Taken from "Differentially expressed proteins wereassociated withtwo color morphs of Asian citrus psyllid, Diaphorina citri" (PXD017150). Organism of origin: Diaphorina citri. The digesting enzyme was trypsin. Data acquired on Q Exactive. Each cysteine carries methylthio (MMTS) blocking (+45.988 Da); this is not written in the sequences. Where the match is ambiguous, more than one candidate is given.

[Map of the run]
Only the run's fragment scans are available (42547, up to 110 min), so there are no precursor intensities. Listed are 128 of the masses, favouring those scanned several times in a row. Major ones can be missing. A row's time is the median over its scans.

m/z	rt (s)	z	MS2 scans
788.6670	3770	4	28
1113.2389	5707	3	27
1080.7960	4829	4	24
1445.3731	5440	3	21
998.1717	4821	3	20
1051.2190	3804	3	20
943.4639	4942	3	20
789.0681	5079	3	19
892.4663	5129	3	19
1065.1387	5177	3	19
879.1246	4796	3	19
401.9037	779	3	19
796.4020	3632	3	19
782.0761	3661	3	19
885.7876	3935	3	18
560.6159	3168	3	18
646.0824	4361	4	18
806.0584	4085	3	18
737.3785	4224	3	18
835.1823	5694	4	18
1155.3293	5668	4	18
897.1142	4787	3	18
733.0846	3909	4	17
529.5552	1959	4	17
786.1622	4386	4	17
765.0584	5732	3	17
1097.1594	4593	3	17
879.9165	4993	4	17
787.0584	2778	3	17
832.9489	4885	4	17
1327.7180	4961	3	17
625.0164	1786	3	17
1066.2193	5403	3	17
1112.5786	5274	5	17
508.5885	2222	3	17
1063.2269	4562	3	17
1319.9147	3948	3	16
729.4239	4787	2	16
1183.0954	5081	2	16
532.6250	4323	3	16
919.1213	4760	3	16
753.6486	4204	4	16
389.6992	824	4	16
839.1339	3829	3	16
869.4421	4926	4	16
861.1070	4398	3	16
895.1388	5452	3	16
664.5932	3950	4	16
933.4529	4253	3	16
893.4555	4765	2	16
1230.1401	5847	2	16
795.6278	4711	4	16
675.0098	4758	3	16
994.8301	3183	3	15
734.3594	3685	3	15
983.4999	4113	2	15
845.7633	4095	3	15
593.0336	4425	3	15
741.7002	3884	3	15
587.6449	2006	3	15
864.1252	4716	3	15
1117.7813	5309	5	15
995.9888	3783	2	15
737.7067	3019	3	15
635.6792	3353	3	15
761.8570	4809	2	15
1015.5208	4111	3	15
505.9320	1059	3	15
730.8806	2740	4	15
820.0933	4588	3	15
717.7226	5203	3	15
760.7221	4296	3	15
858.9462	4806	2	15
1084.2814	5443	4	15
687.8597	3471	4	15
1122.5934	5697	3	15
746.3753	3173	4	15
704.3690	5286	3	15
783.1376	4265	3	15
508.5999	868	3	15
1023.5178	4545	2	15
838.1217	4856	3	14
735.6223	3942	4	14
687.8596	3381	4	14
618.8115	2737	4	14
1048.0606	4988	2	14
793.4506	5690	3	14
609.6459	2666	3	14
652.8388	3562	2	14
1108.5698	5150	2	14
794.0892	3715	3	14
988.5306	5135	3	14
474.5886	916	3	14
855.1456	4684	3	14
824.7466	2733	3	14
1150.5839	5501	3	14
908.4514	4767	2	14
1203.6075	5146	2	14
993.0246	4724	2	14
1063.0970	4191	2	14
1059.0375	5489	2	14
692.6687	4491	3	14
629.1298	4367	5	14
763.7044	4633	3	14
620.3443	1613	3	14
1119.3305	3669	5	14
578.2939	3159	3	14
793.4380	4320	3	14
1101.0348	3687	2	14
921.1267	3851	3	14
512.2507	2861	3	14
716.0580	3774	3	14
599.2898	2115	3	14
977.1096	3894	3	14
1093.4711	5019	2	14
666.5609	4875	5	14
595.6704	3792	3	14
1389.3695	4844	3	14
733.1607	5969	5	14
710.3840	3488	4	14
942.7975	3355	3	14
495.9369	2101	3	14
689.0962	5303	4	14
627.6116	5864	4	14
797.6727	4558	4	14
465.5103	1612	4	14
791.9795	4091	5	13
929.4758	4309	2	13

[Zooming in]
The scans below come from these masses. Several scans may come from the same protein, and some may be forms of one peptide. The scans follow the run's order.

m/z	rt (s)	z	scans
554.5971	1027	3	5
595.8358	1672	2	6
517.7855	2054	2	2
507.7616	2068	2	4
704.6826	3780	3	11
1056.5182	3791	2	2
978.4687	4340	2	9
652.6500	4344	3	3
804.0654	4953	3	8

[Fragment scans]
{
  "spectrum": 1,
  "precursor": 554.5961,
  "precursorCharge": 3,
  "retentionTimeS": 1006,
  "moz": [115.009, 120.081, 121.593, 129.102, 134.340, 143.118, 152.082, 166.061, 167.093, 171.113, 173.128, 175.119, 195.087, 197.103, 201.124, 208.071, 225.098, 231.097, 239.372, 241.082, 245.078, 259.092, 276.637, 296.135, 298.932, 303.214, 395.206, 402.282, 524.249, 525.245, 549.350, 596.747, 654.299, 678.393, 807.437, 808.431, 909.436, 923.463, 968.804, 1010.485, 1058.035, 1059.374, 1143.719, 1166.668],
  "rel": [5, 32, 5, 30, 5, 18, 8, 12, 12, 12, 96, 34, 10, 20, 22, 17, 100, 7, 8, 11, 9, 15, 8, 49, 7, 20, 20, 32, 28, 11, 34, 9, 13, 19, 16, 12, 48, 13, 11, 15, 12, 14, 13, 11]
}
Peak annotations: [(175.119, "y(1)"), (303.214, "y(2)"), (402.282, "y(3)"), (549.350, "y(4)"), (678.393, "y(5)"), (807.437, "y(6)"), (225.098, "b(2)"), (296.135, "b(3)"), (395.206, "b(4)"), (524.249, "b(5)"), (197.103, "a(2)"), (143.118, "int(AV-CO)"), (171.113, "int(AV)"), (231.097, "int(EE-CO)"), (241.082, "int(EE-H2O)"), (245.078, "int(DE)"), (259.092, "int(EE)"), (120.081, "immonium F")]
Plausible peptides:
1. SHAVEESDEEFVKR, 99%
Source protein: Cytochrome c oxidase subunit 5A, mitochondrial (LOC103510081, A0A1S4ECN5)

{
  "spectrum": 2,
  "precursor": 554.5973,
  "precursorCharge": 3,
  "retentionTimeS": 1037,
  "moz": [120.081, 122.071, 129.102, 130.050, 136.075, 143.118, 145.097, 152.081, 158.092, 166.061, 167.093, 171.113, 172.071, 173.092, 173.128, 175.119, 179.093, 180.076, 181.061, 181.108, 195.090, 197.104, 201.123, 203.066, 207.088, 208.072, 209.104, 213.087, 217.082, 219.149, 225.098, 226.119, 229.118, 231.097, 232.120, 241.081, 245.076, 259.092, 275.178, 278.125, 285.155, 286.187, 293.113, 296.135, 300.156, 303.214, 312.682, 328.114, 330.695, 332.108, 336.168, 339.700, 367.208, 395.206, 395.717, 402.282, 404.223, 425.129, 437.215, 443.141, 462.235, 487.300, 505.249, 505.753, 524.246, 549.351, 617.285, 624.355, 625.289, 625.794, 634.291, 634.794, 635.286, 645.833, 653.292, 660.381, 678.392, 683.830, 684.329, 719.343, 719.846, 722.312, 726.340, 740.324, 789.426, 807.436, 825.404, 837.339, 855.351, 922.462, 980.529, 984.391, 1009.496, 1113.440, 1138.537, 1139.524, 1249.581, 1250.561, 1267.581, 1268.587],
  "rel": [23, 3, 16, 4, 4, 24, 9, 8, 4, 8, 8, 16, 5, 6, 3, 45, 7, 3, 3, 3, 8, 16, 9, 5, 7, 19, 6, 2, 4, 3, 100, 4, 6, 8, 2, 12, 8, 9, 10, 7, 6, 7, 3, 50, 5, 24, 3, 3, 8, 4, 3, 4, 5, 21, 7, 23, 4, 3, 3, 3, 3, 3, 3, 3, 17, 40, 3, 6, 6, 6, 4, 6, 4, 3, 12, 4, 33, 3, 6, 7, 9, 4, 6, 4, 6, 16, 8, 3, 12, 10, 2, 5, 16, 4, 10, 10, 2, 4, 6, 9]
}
Same precursor as scan 1. Recurring here: that scan's b(4), b(5), y(1), y(2), y(3), y(4), y(5) and y(6).
Peak annotations: [(175.119, "y(1)"), (303.214, "y(2)"), (402.282, "y(3)"), (549.351, "y(4)"), (275.178, "y(4)++"), (678.392, "y(5)"), (339.700, "y(5)++"), (807.436, "y(6)"), (404.223, "y(6)++"), (922.462, "y(7)"), (1009.496, "y(8)"), (505.249, "y(8)++"), (1138.537, "y(9)"), (1267.581, "y(10)"), (634.291, "y(10)++"), (683.830, "y(11)++"), (719.343, "y(12)++"), (225.098, "b(2)"), (296.135, "b(3)"), (395.206, "b(4)"), (524.246, "b(5)"), (653.292, "b(6)"), (740.324, "b(7)"), (855.351, "b(8)"), (984.391, "b(9)"), (1113.440, "b(10)"), (158.092, "y(1)-NH3"), (286.187, "y(2)-NH3"), (660.381, "y(5)-H2O"), (330.695, "y(5)-H2O++"), (789.426, "y(6)-H2O"), (1250.561, "y(10)-NH3"), (625.289, "y(10)-H2O++"), (207.088, "b(2)-H2O"), (278.125, "b(3)-H2O"), (722.312, "b(7)-H2O"), (837.339, "b(8)-H2O"), (197.104, "a(2)"), (367.208, "a(4)"), (143.118, "int(AV-CO)"), (171.113, "int(AV)"), (181.108, "int(HA-CO)"), (201.123, "int(VE-CO)"), (203.066, "int(SD)"), (209.104, "int(HA)"), (217.082, "int(ES)"), (229.118, "int(VE)"), (231.097, "int(EE-CO)"), (241.081, "int(EE-H2O)"), (245.076, "int(DE)"), (259.092, "int(EE)"), (300.156, "int(AVE)"), (332.108, "int(ESD)"), (437.215, "int(HAVE)"), (120.081, "immonium F"), (505.753, "y(8)++ M+1"), (625.794, "y(10)-H2O++ M+1"), (634.794, "y(10)++ M+1"), (719.846, "y(12)++ M+1"), (1268.587, "y(10) M+1")]
Plausible peptides:
1. SHAVEESDEEFVKR, 99%
Source protein: Cytochrome c oxidase subunit 5A, mitochondrial (LOC103510081, A0A1S4ECN5)

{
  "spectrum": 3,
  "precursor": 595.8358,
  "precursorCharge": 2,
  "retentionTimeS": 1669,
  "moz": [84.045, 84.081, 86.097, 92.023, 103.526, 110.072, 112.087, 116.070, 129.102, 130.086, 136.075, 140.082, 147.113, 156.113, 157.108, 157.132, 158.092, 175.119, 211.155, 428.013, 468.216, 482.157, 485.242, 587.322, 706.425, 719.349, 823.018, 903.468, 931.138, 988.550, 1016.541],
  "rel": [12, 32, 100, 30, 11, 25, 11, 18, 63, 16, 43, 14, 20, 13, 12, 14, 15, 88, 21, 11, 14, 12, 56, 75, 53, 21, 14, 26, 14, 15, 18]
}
Peak annotations: [(175.119, "y(1)"), (706.425, "y(6)"), (485.242, "b(4)"), (719.349, "b(6)"), (903.468, "b(8)"), (1016.541, "b(9)"), (157.108, "y(1)-H2O"), (158.092, "y(1)-NH3"), (468.216, "b(4)-NH3"), (988.550, "a(9)"), (587.322, "prec-NH3++"), (86.097, "immonium L/I"), (112.087, "immonium R-NH3"), (136.075, "immonium Y")]
Plausible peptides:
1. RVNDYALAIR, 90%
Source protein: Cytochrome c oxidase subunit 5A, mitochondrial (LOC103510081, A0A1S4ECN5)

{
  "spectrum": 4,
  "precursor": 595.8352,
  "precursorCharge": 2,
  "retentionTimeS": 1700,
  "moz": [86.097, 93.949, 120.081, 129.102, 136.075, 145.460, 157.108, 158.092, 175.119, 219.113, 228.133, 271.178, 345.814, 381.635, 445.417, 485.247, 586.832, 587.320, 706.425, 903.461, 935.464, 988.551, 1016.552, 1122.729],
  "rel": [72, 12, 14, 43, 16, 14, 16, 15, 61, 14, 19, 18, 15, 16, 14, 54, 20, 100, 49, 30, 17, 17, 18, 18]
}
Same precursor as scan 3. The peaks in common include that scan's b(4), b(8), b(9), y(1) and y(6).
Peak annotations: [(175.119, "y(1)"), (706.425, "y(6)"), (485.247, "b(4)"), (903.461, "b(8)"), (1016.552, "b(9)"), (157.108, "y(1)-H2O"), (158.092, "y(1)-NH3"), (271.178, "y(2)-NH3"), (988.551, "a(9)"), (586.832, "prec-H2O++"), (587.320, "prec-NH3++"), (86.097, "immonium L/I"), (136.075, "immonium Y")]
Plausible peptides:
1. RVNDYALAIR, 90%
Source protein: Cytochrome c oxidase subunit 5A, mitochondrial (LOC103510081, A0A1S4ECN5)

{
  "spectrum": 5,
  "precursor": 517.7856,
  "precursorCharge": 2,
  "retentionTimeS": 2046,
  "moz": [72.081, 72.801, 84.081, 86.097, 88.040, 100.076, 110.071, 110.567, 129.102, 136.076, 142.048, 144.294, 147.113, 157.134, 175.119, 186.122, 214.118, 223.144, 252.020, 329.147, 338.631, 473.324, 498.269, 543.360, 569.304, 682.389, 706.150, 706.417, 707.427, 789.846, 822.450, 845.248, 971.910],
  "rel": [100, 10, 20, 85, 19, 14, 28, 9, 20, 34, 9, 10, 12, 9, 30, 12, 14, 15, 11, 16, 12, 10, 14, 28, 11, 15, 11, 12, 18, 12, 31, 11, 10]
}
Relative to scan 4, the neutral mass is about 156.10 Da lighter. The peaks in common include scan 4's y(1) and y(6). Shifted by that mass: that scan's b(4) to 329.147 (b(3) here).
Peak annotations: [(175.119, "y(1)"), (543.360, "y(5)"), (706.417, "y(6)"), (214.118, "b(2)"), (329.147, "b(3)"), (186.122, "a(2)"), (72.081, "immonium V"), (86.097, "immonium L/I"), (88.040, "immonium D"), (136.076, "immonium Y")]
Plausible peptides:
1. VNDYALAIR, 99%
Source protein: Cytochrome c oxidase subunit 5A, mitochondrial (LOC103510081, A0A1S4ECN5)

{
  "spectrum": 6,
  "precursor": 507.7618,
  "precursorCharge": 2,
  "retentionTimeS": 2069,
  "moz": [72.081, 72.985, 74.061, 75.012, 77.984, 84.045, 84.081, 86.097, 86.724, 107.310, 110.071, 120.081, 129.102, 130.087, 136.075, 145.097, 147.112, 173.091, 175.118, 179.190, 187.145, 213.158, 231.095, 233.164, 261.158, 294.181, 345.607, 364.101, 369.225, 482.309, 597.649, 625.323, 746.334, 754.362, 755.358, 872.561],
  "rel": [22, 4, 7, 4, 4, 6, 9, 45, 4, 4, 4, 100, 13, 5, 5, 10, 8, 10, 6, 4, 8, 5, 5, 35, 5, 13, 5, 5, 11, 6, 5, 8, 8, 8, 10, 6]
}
Peak annotations: [(147.112, "y(1)"), (294.181, "y(2)"), (625.323, "y(5)"), (754.362, "y(6)"), (261.158, "b(2)"), (129.102, "y(1)-H2O"), (130.087, "y(1)-NH3"), (233.164, "a(2)"), (231.095, "int(ET)"), (74.061, "immonium T"), (84.045, "immonium E-H2O"), (84.081, "immonium K-NH3"), (86.097, "immonium L/I"), (120.081, "immonium F")]
Plausible peptides:
1. FLETTEFK, 65%
Source protein: Cytochrome c oxidase subunit 5A, mitochondrial (LOC103510081, A0A1S4ECN5), if the peptide is right

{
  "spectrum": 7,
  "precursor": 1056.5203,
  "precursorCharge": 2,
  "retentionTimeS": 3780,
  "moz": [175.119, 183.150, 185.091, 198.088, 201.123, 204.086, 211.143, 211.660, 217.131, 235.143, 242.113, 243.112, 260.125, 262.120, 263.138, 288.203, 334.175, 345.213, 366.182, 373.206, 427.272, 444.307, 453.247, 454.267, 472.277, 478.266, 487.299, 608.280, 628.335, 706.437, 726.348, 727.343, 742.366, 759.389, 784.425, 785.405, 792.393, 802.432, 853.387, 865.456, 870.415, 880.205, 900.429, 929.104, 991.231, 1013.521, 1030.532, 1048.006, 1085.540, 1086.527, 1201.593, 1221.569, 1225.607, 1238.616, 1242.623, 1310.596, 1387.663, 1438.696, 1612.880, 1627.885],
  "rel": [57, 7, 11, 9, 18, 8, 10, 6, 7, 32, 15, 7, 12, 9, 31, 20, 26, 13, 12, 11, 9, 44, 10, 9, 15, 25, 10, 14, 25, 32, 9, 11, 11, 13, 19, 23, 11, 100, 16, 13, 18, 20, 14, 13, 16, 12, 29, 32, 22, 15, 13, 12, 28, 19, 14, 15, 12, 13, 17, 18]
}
Peak annotations: [(175.119, "y(1)"), (444.307, "y(3)"), (802.432, "y(6)"), (1030.532, "y(8)"), (1242.623, "y(10)"), (263.138, "b(2)"), (334.175, "b(3)"), (742.366, "b(6)"), (870.415, "b(7)"), (1310.596, "b(11)"), (427.272, "y(3)-NH3"), (784.425, "y(6)-H2O"), (785.405, "y(6)-NH3"), (900.429, "y(7)-NH3"), (1013.521, "y(8)-NH3"), (1225.607, "y(10)-NH3"), (853.387, "b(7)-NH3"), (235.143, "a(2)"), (1048.006, "prec-NH3++"), (262.120, "int(FN)"), (366.182, "int(AFF)")]
Plausible peptides:
1. YVAFFNQPDIDGWDIRR, 99%
Source protein: Cytochrome c oxidase subunit 5A, mitochondrial (LOC103510081, A0A1S4ECN5)

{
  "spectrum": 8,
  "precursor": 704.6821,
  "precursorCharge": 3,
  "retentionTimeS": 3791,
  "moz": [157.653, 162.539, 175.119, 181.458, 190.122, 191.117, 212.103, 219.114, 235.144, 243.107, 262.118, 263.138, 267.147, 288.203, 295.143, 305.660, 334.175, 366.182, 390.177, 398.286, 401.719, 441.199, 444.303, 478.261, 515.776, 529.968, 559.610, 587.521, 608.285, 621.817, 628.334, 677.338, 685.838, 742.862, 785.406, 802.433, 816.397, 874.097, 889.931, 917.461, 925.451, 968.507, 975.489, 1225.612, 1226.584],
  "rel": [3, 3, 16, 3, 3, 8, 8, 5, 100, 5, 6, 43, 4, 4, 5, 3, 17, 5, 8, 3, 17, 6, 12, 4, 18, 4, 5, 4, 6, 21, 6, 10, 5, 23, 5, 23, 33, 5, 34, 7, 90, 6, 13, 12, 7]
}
The same neutral mass as scan 7, in a different charge state and at about the same time. The peaks in common include that scan's b(2), b(3), y(1), y(3) and y(6).
Peak annotations: [(175.119, "y(1)"), (444.303, "y(3)"), (802.433, "y(6)"), (401.719, "y(6)++"), (917.461, "y(7)"), (515.776, "y(8)++"), (621.817, "y(10)++"), (685.838, "y(11)++"), (742.862, "y(12)++"), (816.397, "y(13)++"), (889.931, "y(14)++"), (925.451, "y(15)++"), (263.138, "b(2)"), (334.175, "b(3)"), (785.406, "y(6)-NH3"), (235.144, "a(2)"), (191.117, "int(AF-CO)"), (219.114, "int(AF)"), (243.107, "int(NQ)"), (262.118, "int(FN)"), (267.147, "int(FF-CO)"), (295.143, "int(FF)"), (366.182, "int(AFF)"), (390.177, "int(FNQ)"), (441.199, "int(PDID)")]
Plausible peptides:
1. YVAFFNQPDIDGWDIRR, 99%
Source protein: Cytochrome c oxidase subunit 5A, mitochondrial (LOC103510081, A0A1S4ECN5)

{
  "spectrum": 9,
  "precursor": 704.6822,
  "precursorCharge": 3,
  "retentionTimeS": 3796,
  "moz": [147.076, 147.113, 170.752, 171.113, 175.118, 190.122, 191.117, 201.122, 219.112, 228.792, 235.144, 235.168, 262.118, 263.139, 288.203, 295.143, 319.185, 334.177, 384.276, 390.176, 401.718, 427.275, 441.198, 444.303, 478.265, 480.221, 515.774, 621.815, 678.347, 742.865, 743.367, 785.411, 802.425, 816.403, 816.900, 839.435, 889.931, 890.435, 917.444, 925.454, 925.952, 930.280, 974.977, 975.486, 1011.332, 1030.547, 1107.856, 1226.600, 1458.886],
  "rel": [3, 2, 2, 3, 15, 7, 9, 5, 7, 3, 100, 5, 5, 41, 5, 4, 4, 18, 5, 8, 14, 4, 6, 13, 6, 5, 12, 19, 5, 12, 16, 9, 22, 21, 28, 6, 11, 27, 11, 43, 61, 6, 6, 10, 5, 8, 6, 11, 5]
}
Same precursor as scan 8 and at about the same time. Shared peaks include scan 8's y(6)++, y(7), y(8)++, y(10)++, y(12)++, y(13)++, y(14)++ and y(15)++.
Peak annotations: [(175.118, "y(1)"), (444.303, "y(3)"), (802.425, "y(6)"), (401.718, "y(6)++"), (917.444, "y(7)"), (1030.547, "y(8)"), (515.774, "y(8)++"), (621.815, "y(10)++"), (742.865, "y(12)++"), (816.403, "y(13)++"), (889.931, "y(14)++"), (925.454, "y(15)++"), (974.977, "y(16)++"), (263.139, "b(2)"), (334.177, "b(3)"), (427.275, "y(3)-NH3"), (785.411, "y(6)-NH3"), (235.144, "a(2)"), (171.113, "int(VA)"), (191.117, "int(AF-CO)"), (219.112, "int(AF)"), (262.118, "int(FN)"), (295.143, "int(FF)"), (390.176, "int(FNQ)"), (441.198, "int(PDID)"), (480.221, "int(AFFN)"), (743.367, "y(12)++ M+1"), (816.900, "y(13)++ M+1"), (925.952, "y(15)++ M+1"), (975.486, "y(16)++ M+1")]
Plausible peptides:
1. YVAFFNQPDIDGWDIRR, 99%
Source protein: Cytochrome c oxidase subunit 5A, mitochondrial (LOC103510081, A0A1S4ECN5)

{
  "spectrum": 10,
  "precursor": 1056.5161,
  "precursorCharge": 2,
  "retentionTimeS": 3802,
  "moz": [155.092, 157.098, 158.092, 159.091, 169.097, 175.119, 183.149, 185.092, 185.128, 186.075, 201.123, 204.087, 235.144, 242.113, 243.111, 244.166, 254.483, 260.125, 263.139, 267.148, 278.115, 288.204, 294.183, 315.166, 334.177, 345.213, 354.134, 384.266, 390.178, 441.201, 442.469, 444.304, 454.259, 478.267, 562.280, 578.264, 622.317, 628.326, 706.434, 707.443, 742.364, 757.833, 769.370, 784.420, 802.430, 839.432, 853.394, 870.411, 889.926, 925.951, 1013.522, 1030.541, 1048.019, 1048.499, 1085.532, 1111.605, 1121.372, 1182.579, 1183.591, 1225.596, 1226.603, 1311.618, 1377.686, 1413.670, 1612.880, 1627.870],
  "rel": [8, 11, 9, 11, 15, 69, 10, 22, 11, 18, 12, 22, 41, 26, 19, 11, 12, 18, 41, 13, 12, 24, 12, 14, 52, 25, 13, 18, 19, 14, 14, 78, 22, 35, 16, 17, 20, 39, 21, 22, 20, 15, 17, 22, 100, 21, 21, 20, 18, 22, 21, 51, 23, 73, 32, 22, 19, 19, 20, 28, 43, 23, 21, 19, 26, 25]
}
The same neutral mass as scan 8, at another charge and at about the same time. Shared peaks include scan 8's b(2), b(3), y(1), y(3), y(6) and y(14)++.
Peak annotations: [(175.119, "y(1)"), (444.304, "y(3)"), (802.430, "y(6)"), (1030.541, "y(8)"), (889.926, "y(14)++"), (263.139, "b(2)"), (334.177, "b(3)"), (870.411, "b(7)"), (158.092, "y(1)-NH3"), (784.420, "y(6)-H2O"), (1013.522, "y(8)-NH3"), (1225.596, "y(10)-NH3"), (853.394, "b(7)-NH3"), (235.144, "a(2)"), (390.178, "int(FNQ)"), (441.201, "int(PDID)"), (159.091, "immonium W")]
Plausible peptides:
1. YVAFFNQPDIDGWDIRR, 99%
Source protein: Cytochrome c oxidase subunit 5A, mitochondrial (LOC103510081, A0A1S4ECN5)

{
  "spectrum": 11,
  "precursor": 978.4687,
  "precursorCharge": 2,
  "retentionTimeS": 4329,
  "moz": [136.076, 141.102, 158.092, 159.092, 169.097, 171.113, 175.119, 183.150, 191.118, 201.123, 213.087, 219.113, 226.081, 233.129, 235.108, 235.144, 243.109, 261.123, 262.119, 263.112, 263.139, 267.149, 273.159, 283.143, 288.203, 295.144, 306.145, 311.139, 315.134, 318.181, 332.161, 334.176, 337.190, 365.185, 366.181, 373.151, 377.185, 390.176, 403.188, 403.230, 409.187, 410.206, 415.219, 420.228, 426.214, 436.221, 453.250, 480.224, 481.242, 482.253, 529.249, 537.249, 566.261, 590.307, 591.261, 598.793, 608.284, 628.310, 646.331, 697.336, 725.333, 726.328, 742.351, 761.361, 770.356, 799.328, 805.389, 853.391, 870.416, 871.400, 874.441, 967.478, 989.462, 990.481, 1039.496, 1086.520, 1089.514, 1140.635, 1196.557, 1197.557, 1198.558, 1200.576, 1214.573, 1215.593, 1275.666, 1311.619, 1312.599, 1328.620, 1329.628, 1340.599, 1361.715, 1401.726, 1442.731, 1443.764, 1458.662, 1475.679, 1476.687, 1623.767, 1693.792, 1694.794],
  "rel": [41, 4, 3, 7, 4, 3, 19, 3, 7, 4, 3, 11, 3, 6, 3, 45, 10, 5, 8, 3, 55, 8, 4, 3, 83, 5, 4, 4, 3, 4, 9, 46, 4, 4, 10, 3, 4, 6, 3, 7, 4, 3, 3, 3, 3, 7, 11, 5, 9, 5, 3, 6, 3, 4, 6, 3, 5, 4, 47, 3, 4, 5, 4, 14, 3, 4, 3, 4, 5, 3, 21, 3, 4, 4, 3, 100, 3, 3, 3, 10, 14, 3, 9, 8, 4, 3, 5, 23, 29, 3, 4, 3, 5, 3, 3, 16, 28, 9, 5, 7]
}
Relative to scan 10, the neutral mass is about 156.09 Da lighter. Shared peaks include that scan's b(2), b(3), b(7) and y(1). Shifted by that mass: that scan's y(3) to 288.203 (y(2) here), y(6) to 646.331 (y(5) here), y(8) to 874.441 (y(7) here).
Peak annotations: [(175.119, "y(1)"), (288.203, "y(2)"), (403.230, "y(3)"), (646.331, "y(5)"), (761.361, "y(6)"), (874.441, "y(7)"), (989.462, "y(8)"), (1086.520, "y(9)"), (1214.573, "y(10)"), (1328.620, "y(11)"), (1475.679, "y(12)"), (1693.792, "y(14)"), (263.139, "b(2)"), (334.176, "b(3)"), (481.242, "b(4)"), (628.310, "b(5)"), (742.351, "b(6)"), (870.416, "b(7)"), (967.478, "b(8)"), (158.092, "y(1)-NH3"), (1196.557, "y(10)-H2O"), (1197.557, "y(10)-NH3"), (598.793, "y(10)-H2O++"), (1458.662, "y(12)-NH3"), (725.333, "b(6)-NH3"), (853.391, "b(7)-NH3"), (235.144, "a(2)"), (453.250, "a(4)"), (171.113, "int(VA)"), (191.118, "int(AF-CO)"), (213.087, "int(PD)"), (219.113, "int(AF)"), (243.109, "int(NQ)"), (262.119, "int(FN)"), (267.149, "int(FF-CO)"), (295.144, "int(FF)"), (318.181, "int(VAF)"), (366.181, "int(AFF)"), (390.176, "int(FNQ)"), (409.187, "int(FFN)"), (480.224, "int(AFFN)"), (537.249, "int(FFNQ)"), (136.076, "immonium Y"), (159.092, "immonium W"), (1198.558, "y(10)-NH3 M+1"), (1329.628, "y(11) M+1"), (1476.687, "y(12) M+1"), (1694.794, "y(14) M+1")]
Plausible peptides:
1. YVAFFNQPDIDGWDIR, 99%
Source protein: Cytochrome c oxidase subunit 5A, mitochondrial (LOC103510081, A0A1S4ECN5)

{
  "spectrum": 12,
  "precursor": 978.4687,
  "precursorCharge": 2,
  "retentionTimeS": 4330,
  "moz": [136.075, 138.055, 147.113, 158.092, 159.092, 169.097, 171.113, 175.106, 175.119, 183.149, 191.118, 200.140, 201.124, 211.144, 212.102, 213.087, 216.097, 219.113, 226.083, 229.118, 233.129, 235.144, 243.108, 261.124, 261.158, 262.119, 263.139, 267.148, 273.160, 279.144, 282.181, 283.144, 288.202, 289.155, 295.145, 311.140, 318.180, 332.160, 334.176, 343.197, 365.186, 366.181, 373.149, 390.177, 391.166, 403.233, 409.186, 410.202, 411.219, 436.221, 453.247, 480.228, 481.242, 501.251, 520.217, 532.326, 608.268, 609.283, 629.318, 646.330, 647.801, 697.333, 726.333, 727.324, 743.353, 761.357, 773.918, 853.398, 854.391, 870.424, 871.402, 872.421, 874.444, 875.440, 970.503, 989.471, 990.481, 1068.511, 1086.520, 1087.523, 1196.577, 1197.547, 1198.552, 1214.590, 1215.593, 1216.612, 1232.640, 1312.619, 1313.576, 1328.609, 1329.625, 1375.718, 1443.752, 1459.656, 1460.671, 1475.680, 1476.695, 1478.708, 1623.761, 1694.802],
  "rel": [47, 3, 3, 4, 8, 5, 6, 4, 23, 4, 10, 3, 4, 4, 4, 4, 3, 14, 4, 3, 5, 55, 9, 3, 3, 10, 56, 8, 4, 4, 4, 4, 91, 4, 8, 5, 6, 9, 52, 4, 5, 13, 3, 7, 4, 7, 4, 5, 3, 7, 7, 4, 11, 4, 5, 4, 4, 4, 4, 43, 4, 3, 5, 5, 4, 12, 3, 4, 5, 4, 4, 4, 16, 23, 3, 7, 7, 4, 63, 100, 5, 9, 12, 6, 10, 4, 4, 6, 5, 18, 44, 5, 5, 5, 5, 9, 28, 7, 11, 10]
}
Same precursor as scan 11 and at about the same time. The peaks in common include that scan's y(5), y(6), y(7), y(8), y(9), y(10), y(11) and y(12).
Peak annotations: [(175.119, "y(1)"), (288.202, "y(2)"), (403.233, "y(3)"), (646.330, "y(5)"), (761.357, "y(6)"), (874.444, "y(7)"), (989.471, "y(8)"), (1086.520, "y(9)"), (1214.590, "y(10)"), (1328.609, "y(11)"), (1475.680, "y(12)"), (263.139, "b(2)"), (334.176, "b(3)"), (481.242, "b(4)"), (870.424, "b(7)"), (158.092, "y(1)-NH3"), (743.353, "y(6)-H2O"), (1068.511, "y(9)-H2O"), (1196.577, "y(10)-H2O"), (1197.547, "y(10)-NH3"), (853.398, "b(7)-NH3"), (235.144, "a(2)"), (453.247, "a(4)"), (171.113, "int(VA)"), (191.118, "int(AF-CO)"), (201.124, "int(DI-CO)"), (213.087, "int(PD)"), (219.113, "int(AF)"), (229.118, "int(DI)"), (243.108, "int(NQ)"), (262.119, "int(FN)"), (267.148, "int(FF-CO)"), (295.145, "int(FF)"), (318.180, "int(VAF)"), (366.181, "int(AFF)"), (390.177, "int(FNQ)"), (409.186, "int(FFN)"), (136.075, "immonium Y"), (159.092, "immonium W"), (990.481, "y(8) M+1"), (1198.552, "y(10)-NH3 M+1")]
Plausible peptides:
1. YVAFFNQPDIDGWDIR, 99%
Source protein: Cytochrome c oxidase subunit 5A, mitochondrial (LOC103510081, A0A1S4ECN5)

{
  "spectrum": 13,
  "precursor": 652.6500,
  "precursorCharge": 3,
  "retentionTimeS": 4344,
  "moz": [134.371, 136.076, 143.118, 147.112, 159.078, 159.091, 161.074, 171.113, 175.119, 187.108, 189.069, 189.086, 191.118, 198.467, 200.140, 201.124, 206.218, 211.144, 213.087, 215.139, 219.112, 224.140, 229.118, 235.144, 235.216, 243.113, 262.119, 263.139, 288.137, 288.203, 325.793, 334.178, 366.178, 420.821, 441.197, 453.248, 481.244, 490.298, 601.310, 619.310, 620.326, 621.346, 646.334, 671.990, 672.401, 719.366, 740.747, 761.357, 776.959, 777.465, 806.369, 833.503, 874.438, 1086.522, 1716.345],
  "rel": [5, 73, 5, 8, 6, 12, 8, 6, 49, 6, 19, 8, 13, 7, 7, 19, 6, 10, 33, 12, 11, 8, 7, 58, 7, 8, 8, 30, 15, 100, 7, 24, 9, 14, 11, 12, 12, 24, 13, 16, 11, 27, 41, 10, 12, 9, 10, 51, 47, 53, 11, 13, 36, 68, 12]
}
The same neutral mass as scan 11, in a different charge state and at about the same time. The peaks in common include that scan's b(3), b(4), y(1), y(2), y(5), y(6), y(7) and y(9).
Peak annotations: [(175.119, "y(1)"), (288.203, "y(2)"), (646.334, "y(5)"), (761.357, "y(6)"), (874.438, "y(7)"), (1086.522, "y(9)"), (263.139, "b(2)"), (334.178, "b(3)"), (481.244, "b(4)"), (235.144, "a(2)"), (453.248, "a(4)"), (143.118, "int(VA-CO)"), (171.113, "int(VA)"), (191.118, "int(AF-CO)"), (201.124, "int(DI-CO)"), (213.087, "int(PD)"), (219.112, "int(AF)"), (229.118, "int(DI)"), (262.119, "int(FN)"), (441.197, "int(PDID)"), (136.076, "immonium Y"), (159.091, "immonium W")]
Plausible peptides:
1. YVAFFNQPDIDGWDIR, 99%
Source protein: Cytochrome c oxidase subunit 5A, mitochondrial (LOC103510081, A0A1S4ECN5)

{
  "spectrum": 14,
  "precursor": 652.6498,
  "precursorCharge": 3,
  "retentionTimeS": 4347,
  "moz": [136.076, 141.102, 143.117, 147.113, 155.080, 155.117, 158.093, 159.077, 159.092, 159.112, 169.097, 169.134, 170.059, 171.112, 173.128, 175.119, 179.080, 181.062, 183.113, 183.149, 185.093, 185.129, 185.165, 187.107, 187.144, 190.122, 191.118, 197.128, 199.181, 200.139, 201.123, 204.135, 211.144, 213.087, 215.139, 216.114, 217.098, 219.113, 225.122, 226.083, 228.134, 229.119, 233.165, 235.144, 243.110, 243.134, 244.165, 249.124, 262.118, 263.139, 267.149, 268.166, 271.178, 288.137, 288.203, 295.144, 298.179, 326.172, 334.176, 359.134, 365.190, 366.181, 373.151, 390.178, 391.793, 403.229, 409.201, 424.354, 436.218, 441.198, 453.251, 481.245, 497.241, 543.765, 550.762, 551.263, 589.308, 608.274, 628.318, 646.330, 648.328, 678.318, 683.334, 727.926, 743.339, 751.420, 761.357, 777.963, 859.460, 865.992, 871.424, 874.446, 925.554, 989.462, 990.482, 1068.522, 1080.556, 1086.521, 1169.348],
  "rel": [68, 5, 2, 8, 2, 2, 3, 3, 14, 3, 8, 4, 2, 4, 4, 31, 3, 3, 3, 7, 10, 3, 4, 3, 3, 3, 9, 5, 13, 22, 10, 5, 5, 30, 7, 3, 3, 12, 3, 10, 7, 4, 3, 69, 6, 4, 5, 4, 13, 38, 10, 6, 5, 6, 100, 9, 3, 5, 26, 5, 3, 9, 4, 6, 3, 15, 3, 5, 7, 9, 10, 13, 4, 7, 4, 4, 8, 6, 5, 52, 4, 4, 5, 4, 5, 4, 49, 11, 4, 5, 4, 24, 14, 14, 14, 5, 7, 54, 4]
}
The same precursor as scan 13 and at about the same time. Shared peaks include that scan's b(3), b(4), y(1), y(2), y(5), y(6), y(7) and y(9).
Peak annotations: [(175.119, "y(1)"), (288.203, "y(2)"), (403.229, "y(3)"), (589.308, "y(4)"), (646.330, "y(5)"), (761.357, "y(6)"), (874.446, "y(7)"), (989.462, "y(8)"), (1086.521, "y(9)"), (543.765, "y(9)++"), (263.139, "b(2)"), (334.176, "b(3)"), (481.245, "b(4)"), (628.318, "b(5)"), (158.093, "y(1)-NH3"), (271.178, "y(2)-NH3"), (235.144, "a(2)"), (453.251, "a(4)"), (143.117, "int(VA-CO)"), (171.112, "int(VA)"), (185.093, "int(PD-CO)"), (191.118, "int(AF-CO)"), (201.123, "int(DI-CO)"), (213.087, "int(PD)"), (219.113, "int(AF)"), (229.119, "int(DI)"), (243.110, "int(NQ)"), (262.118, "int(FN)"), (267.149, "int(FF-CO)"), (295.144, "int(FF)"), (326.172, "int(PDI)"), (359.134, "int(DGW)"), (366.181, "int(AFF)"), (390.178, "int(FNQ)"), (441.198, "int(PDID)"), (136.076, "immonium Y"), (159.092, "immonium W")]
Plausible peptides:
1. YVAFFNQPDIDGWDIR, 99%
Source protein: Cytochrome c oxidase subunit 5A, mitochondrial (LOC103510081, A0A1S4ECN5)

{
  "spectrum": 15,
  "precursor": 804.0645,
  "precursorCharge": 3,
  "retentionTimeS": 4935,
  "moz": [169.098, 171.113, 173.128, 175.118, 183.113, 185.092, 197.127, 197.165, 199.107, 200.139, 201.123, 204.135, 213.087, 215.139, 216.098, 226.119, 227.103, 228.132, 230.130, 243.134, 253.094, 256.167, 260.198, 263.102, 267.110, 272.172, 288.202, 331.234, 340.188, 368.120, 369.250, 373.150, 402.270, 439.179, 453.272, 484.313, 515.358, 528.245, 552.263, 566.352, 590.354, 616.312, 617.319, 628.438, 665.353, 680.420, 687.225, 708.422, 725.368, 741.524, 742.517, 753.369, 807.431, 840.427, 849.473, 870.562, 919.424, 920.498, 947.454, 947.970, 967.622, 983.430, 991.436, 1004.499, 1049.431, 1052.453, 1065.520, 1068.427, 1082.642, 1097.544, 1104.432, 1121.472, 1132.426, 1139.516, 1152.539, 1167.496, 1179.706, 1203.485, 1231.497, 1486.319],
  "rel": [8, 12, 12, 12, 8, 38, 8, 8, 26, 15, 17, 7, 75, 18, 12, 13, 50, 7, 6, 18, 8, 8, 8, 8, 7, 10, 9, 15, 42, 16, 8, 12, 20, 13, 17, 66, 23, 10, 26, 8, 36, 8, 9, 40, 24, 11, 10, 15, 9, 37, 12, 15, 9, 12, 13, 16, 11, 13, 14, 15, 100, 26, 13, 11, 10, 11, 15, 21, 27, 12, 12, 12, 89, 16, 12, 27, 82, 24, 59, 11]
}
Peak annotations: [(260.198, "y(2)"), (331.234, "y(3)"), (402.270, "y(4)"), (515.358, "y(5)"), (628.438, "y(6)"), (741.524, "y(7)"), (870.562, "y(8)"), (967.622, "y(9)"), (484.313, "y(9)++"), (1082.642, "y(10)"), (1179.706, "y(11)"), (590.354, "y(11)++"), (171.113, "b(2)"), (616.312, "b(6)"), (753.369, "b(7)"), (983.430, "b(9)"), (1132.426, "b(10)"), (1231.497, "b(11)"), (528.245, "b(5)-NH3"), (919.424, "b(9)-CH4SO"), (1068.427, "b(10)-CH4SO"), (1167.496, "b(11)-CH4SO"), (1104.432, "a(10)"), (185.092, "int(PD-CO)"), (197.127, "int(VP)"), (199.107, "int(PE-CO)"), (200.139, "int(NL-CO)"), (213.087, "int(PD)"), (215.139, "int(EI-CO)"), (227.103, "int(PE)"), (228.132, "int(NL)"), (243.134, "int(EI)"), (253.094, "int(HD)"), (256.167, "int(IAA)"), (340.188, "int(PEI)"), (368.120, "int(HDD)"), (369.250, "int(IIAA)"), (439.179, "int(PDPE)"), (453.272, "int(PEII)"), (552.263, "int(PDPEI)"), (566.352, "int(PEIII)"), (665.353, "int(PDPEII)")]
Plausible peptides:
1. GLM[Oxidation]NLAHDDCVPDPEIIIAALK, 99%
Source protein: Cytochrome c oxidase subunit 5A, mitochondrial (LOC103510081, A0A1S4ECN5)

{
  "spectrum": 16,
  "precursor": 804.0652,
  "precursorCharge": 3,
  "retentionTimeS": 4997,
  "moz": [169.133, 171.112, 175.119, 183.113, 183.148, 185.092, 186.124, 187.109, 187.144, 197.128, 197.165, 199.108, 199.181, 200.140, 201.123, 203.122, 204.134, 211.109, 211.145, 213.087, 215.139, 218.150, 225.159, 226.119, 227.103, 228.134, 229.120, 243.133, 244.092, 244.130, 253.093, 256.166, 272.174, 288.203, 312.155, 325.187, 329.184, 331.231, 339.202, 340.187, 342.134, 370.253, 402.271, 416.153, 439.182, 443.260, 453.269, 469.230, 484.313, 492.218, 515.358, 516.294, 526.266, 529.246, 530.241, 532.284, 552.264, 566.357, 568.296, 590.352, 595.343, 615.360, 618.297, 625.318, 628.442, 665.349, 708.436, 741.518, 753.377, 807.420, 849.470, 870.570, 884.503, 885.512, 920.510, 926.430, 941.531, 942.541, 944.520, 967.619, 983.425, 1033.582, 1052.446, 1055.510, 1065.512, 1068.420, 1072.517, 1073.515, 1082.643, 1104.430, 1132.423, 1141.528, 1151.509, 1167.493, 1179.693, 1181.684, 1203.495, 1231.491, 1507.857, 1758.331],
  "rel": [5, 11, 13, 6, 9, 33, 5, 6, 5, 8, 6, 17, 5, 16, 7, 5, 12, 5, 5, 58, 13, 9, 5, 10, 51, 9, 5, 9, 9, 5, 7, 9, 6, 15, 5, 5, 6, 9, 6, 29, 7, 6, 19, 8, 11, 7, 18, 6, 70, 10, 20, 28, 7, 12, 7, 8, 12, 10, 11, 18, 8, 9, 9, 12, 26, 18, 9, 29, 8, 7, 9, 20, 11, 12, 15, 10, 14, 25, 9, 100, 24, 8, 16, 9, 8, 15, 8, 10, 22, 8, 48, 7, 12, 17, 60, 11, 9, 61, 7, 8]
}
Same precursor as scan 15. Recurring here: scan 15's y(6), y(7), y(8), y(9), y(9)++, y(10), y(11) and y(11)++.
Peak annotations: [(331.231, "y(3)"), (402.271, "y(4)"), (515.358, "y(5)"), (628.442, "y(6)"), (741.518, "y(7)"), (870.570, "y(8)"), (967.619, "y(9)"), (484.313, "y(9)++"), (1082.643, "y(10)"), (1179.693, "y(11)"), (590.352, "y(11)++"), (171.112, "b(2)"), (753.377, "b(7)"), (983.425, "b(9)"), (492.218, "b(9)++"), (1132.423, "b(10)"), (1231.491, "b(11)"), (1068.420, "b(10)-CH4SO"), (1167.493, "b(11)-CH4SO"), (1104.430, "a(10)"), (1203.495, "a(11)"), (256.166, "int(IAA)"), (312.155, "int(VPD)"), (340.187, "int(PEI)"), (439.182, "int(PDPE)"), (453.269, "int(PEII)"), (552.264, "int(PDPEI)"), (566.357, "int(PEIII)"), (665.349, "int(PDPEII)")]
Plausible peptides:
1. GLM[Oxidation]NLAHDDCVPDPEIIIAALK, 95%
2. GLM[Oxidation]NLAHDDCVPDPEIIIALAK, 5%
Two adjacent residues could be the other way round.
Source protein: Cytochrome c oxidase subunit 5A, mitochondrial (LOC103510081, A0A1S4ECN5)

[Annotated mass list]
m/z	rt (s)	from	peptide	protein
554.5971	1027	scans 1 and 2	SHAVEESDEEFVKR	Cytochrome c oxidase subunit 5A, mitochondrial (A0A1S4ECN5)
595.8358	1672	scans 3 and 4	RVNDYALAIR	Cytochrome c oxidase subunit 5A, mitochondrial (A0A1S4ECN5)
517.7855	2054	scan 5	VNDYALAIR	Cytochrome c oxidase subunit 5A, mitochondrial (A0A1S4ECN5)
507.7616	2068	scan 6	FLETTEFK (uncertain)	Cytochrome c oxidase subunit 5A, mitochondrial (A0A1S4ECN5), if the peptide is right
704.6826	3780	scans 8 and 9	YVAFFNQPDIDGWDIRR	Cytochrome c oxidase subunit 5A, mitochondrial (A0A1S4ECN5)
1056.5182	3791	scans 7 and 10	YVAFFNQPDIDGWDIRR	Cytochrome c oxidase subunit 5A, mitochondrial (A0A1S4ECN5)
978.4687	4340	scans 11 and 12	YVAFFNQPDIDGWDIR	Cytochrome c oxidase subunit 5A, mitochondrial (A0A1S4ECN5)
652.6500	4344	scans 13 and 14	YVAFFNQPDIDGWDIR	Cytochrome c oxidase subunit 5A, mitochondrial (A0A1S4ECN5)
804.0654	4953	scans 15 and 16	GLM[Oxidation]NLAHDDCVPDPEIIIAALK	Cytochrome c oxidase subunit 5A, mitochondrial (A0A1S4ECN5)

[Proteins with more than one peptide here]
- Scans 1, 2, 3, 4, 5, 7, 8, 9, 10, 11, 12, 13, 14, 15 and 16: 6 peptides of Cytochrome c oxidase subunit 5A, mitochondrial (LOC103510081, A0A1S4ECN5). These scans cover residues 37-89 and 93-102 of its 156 residues. Scan 6 may belong here too.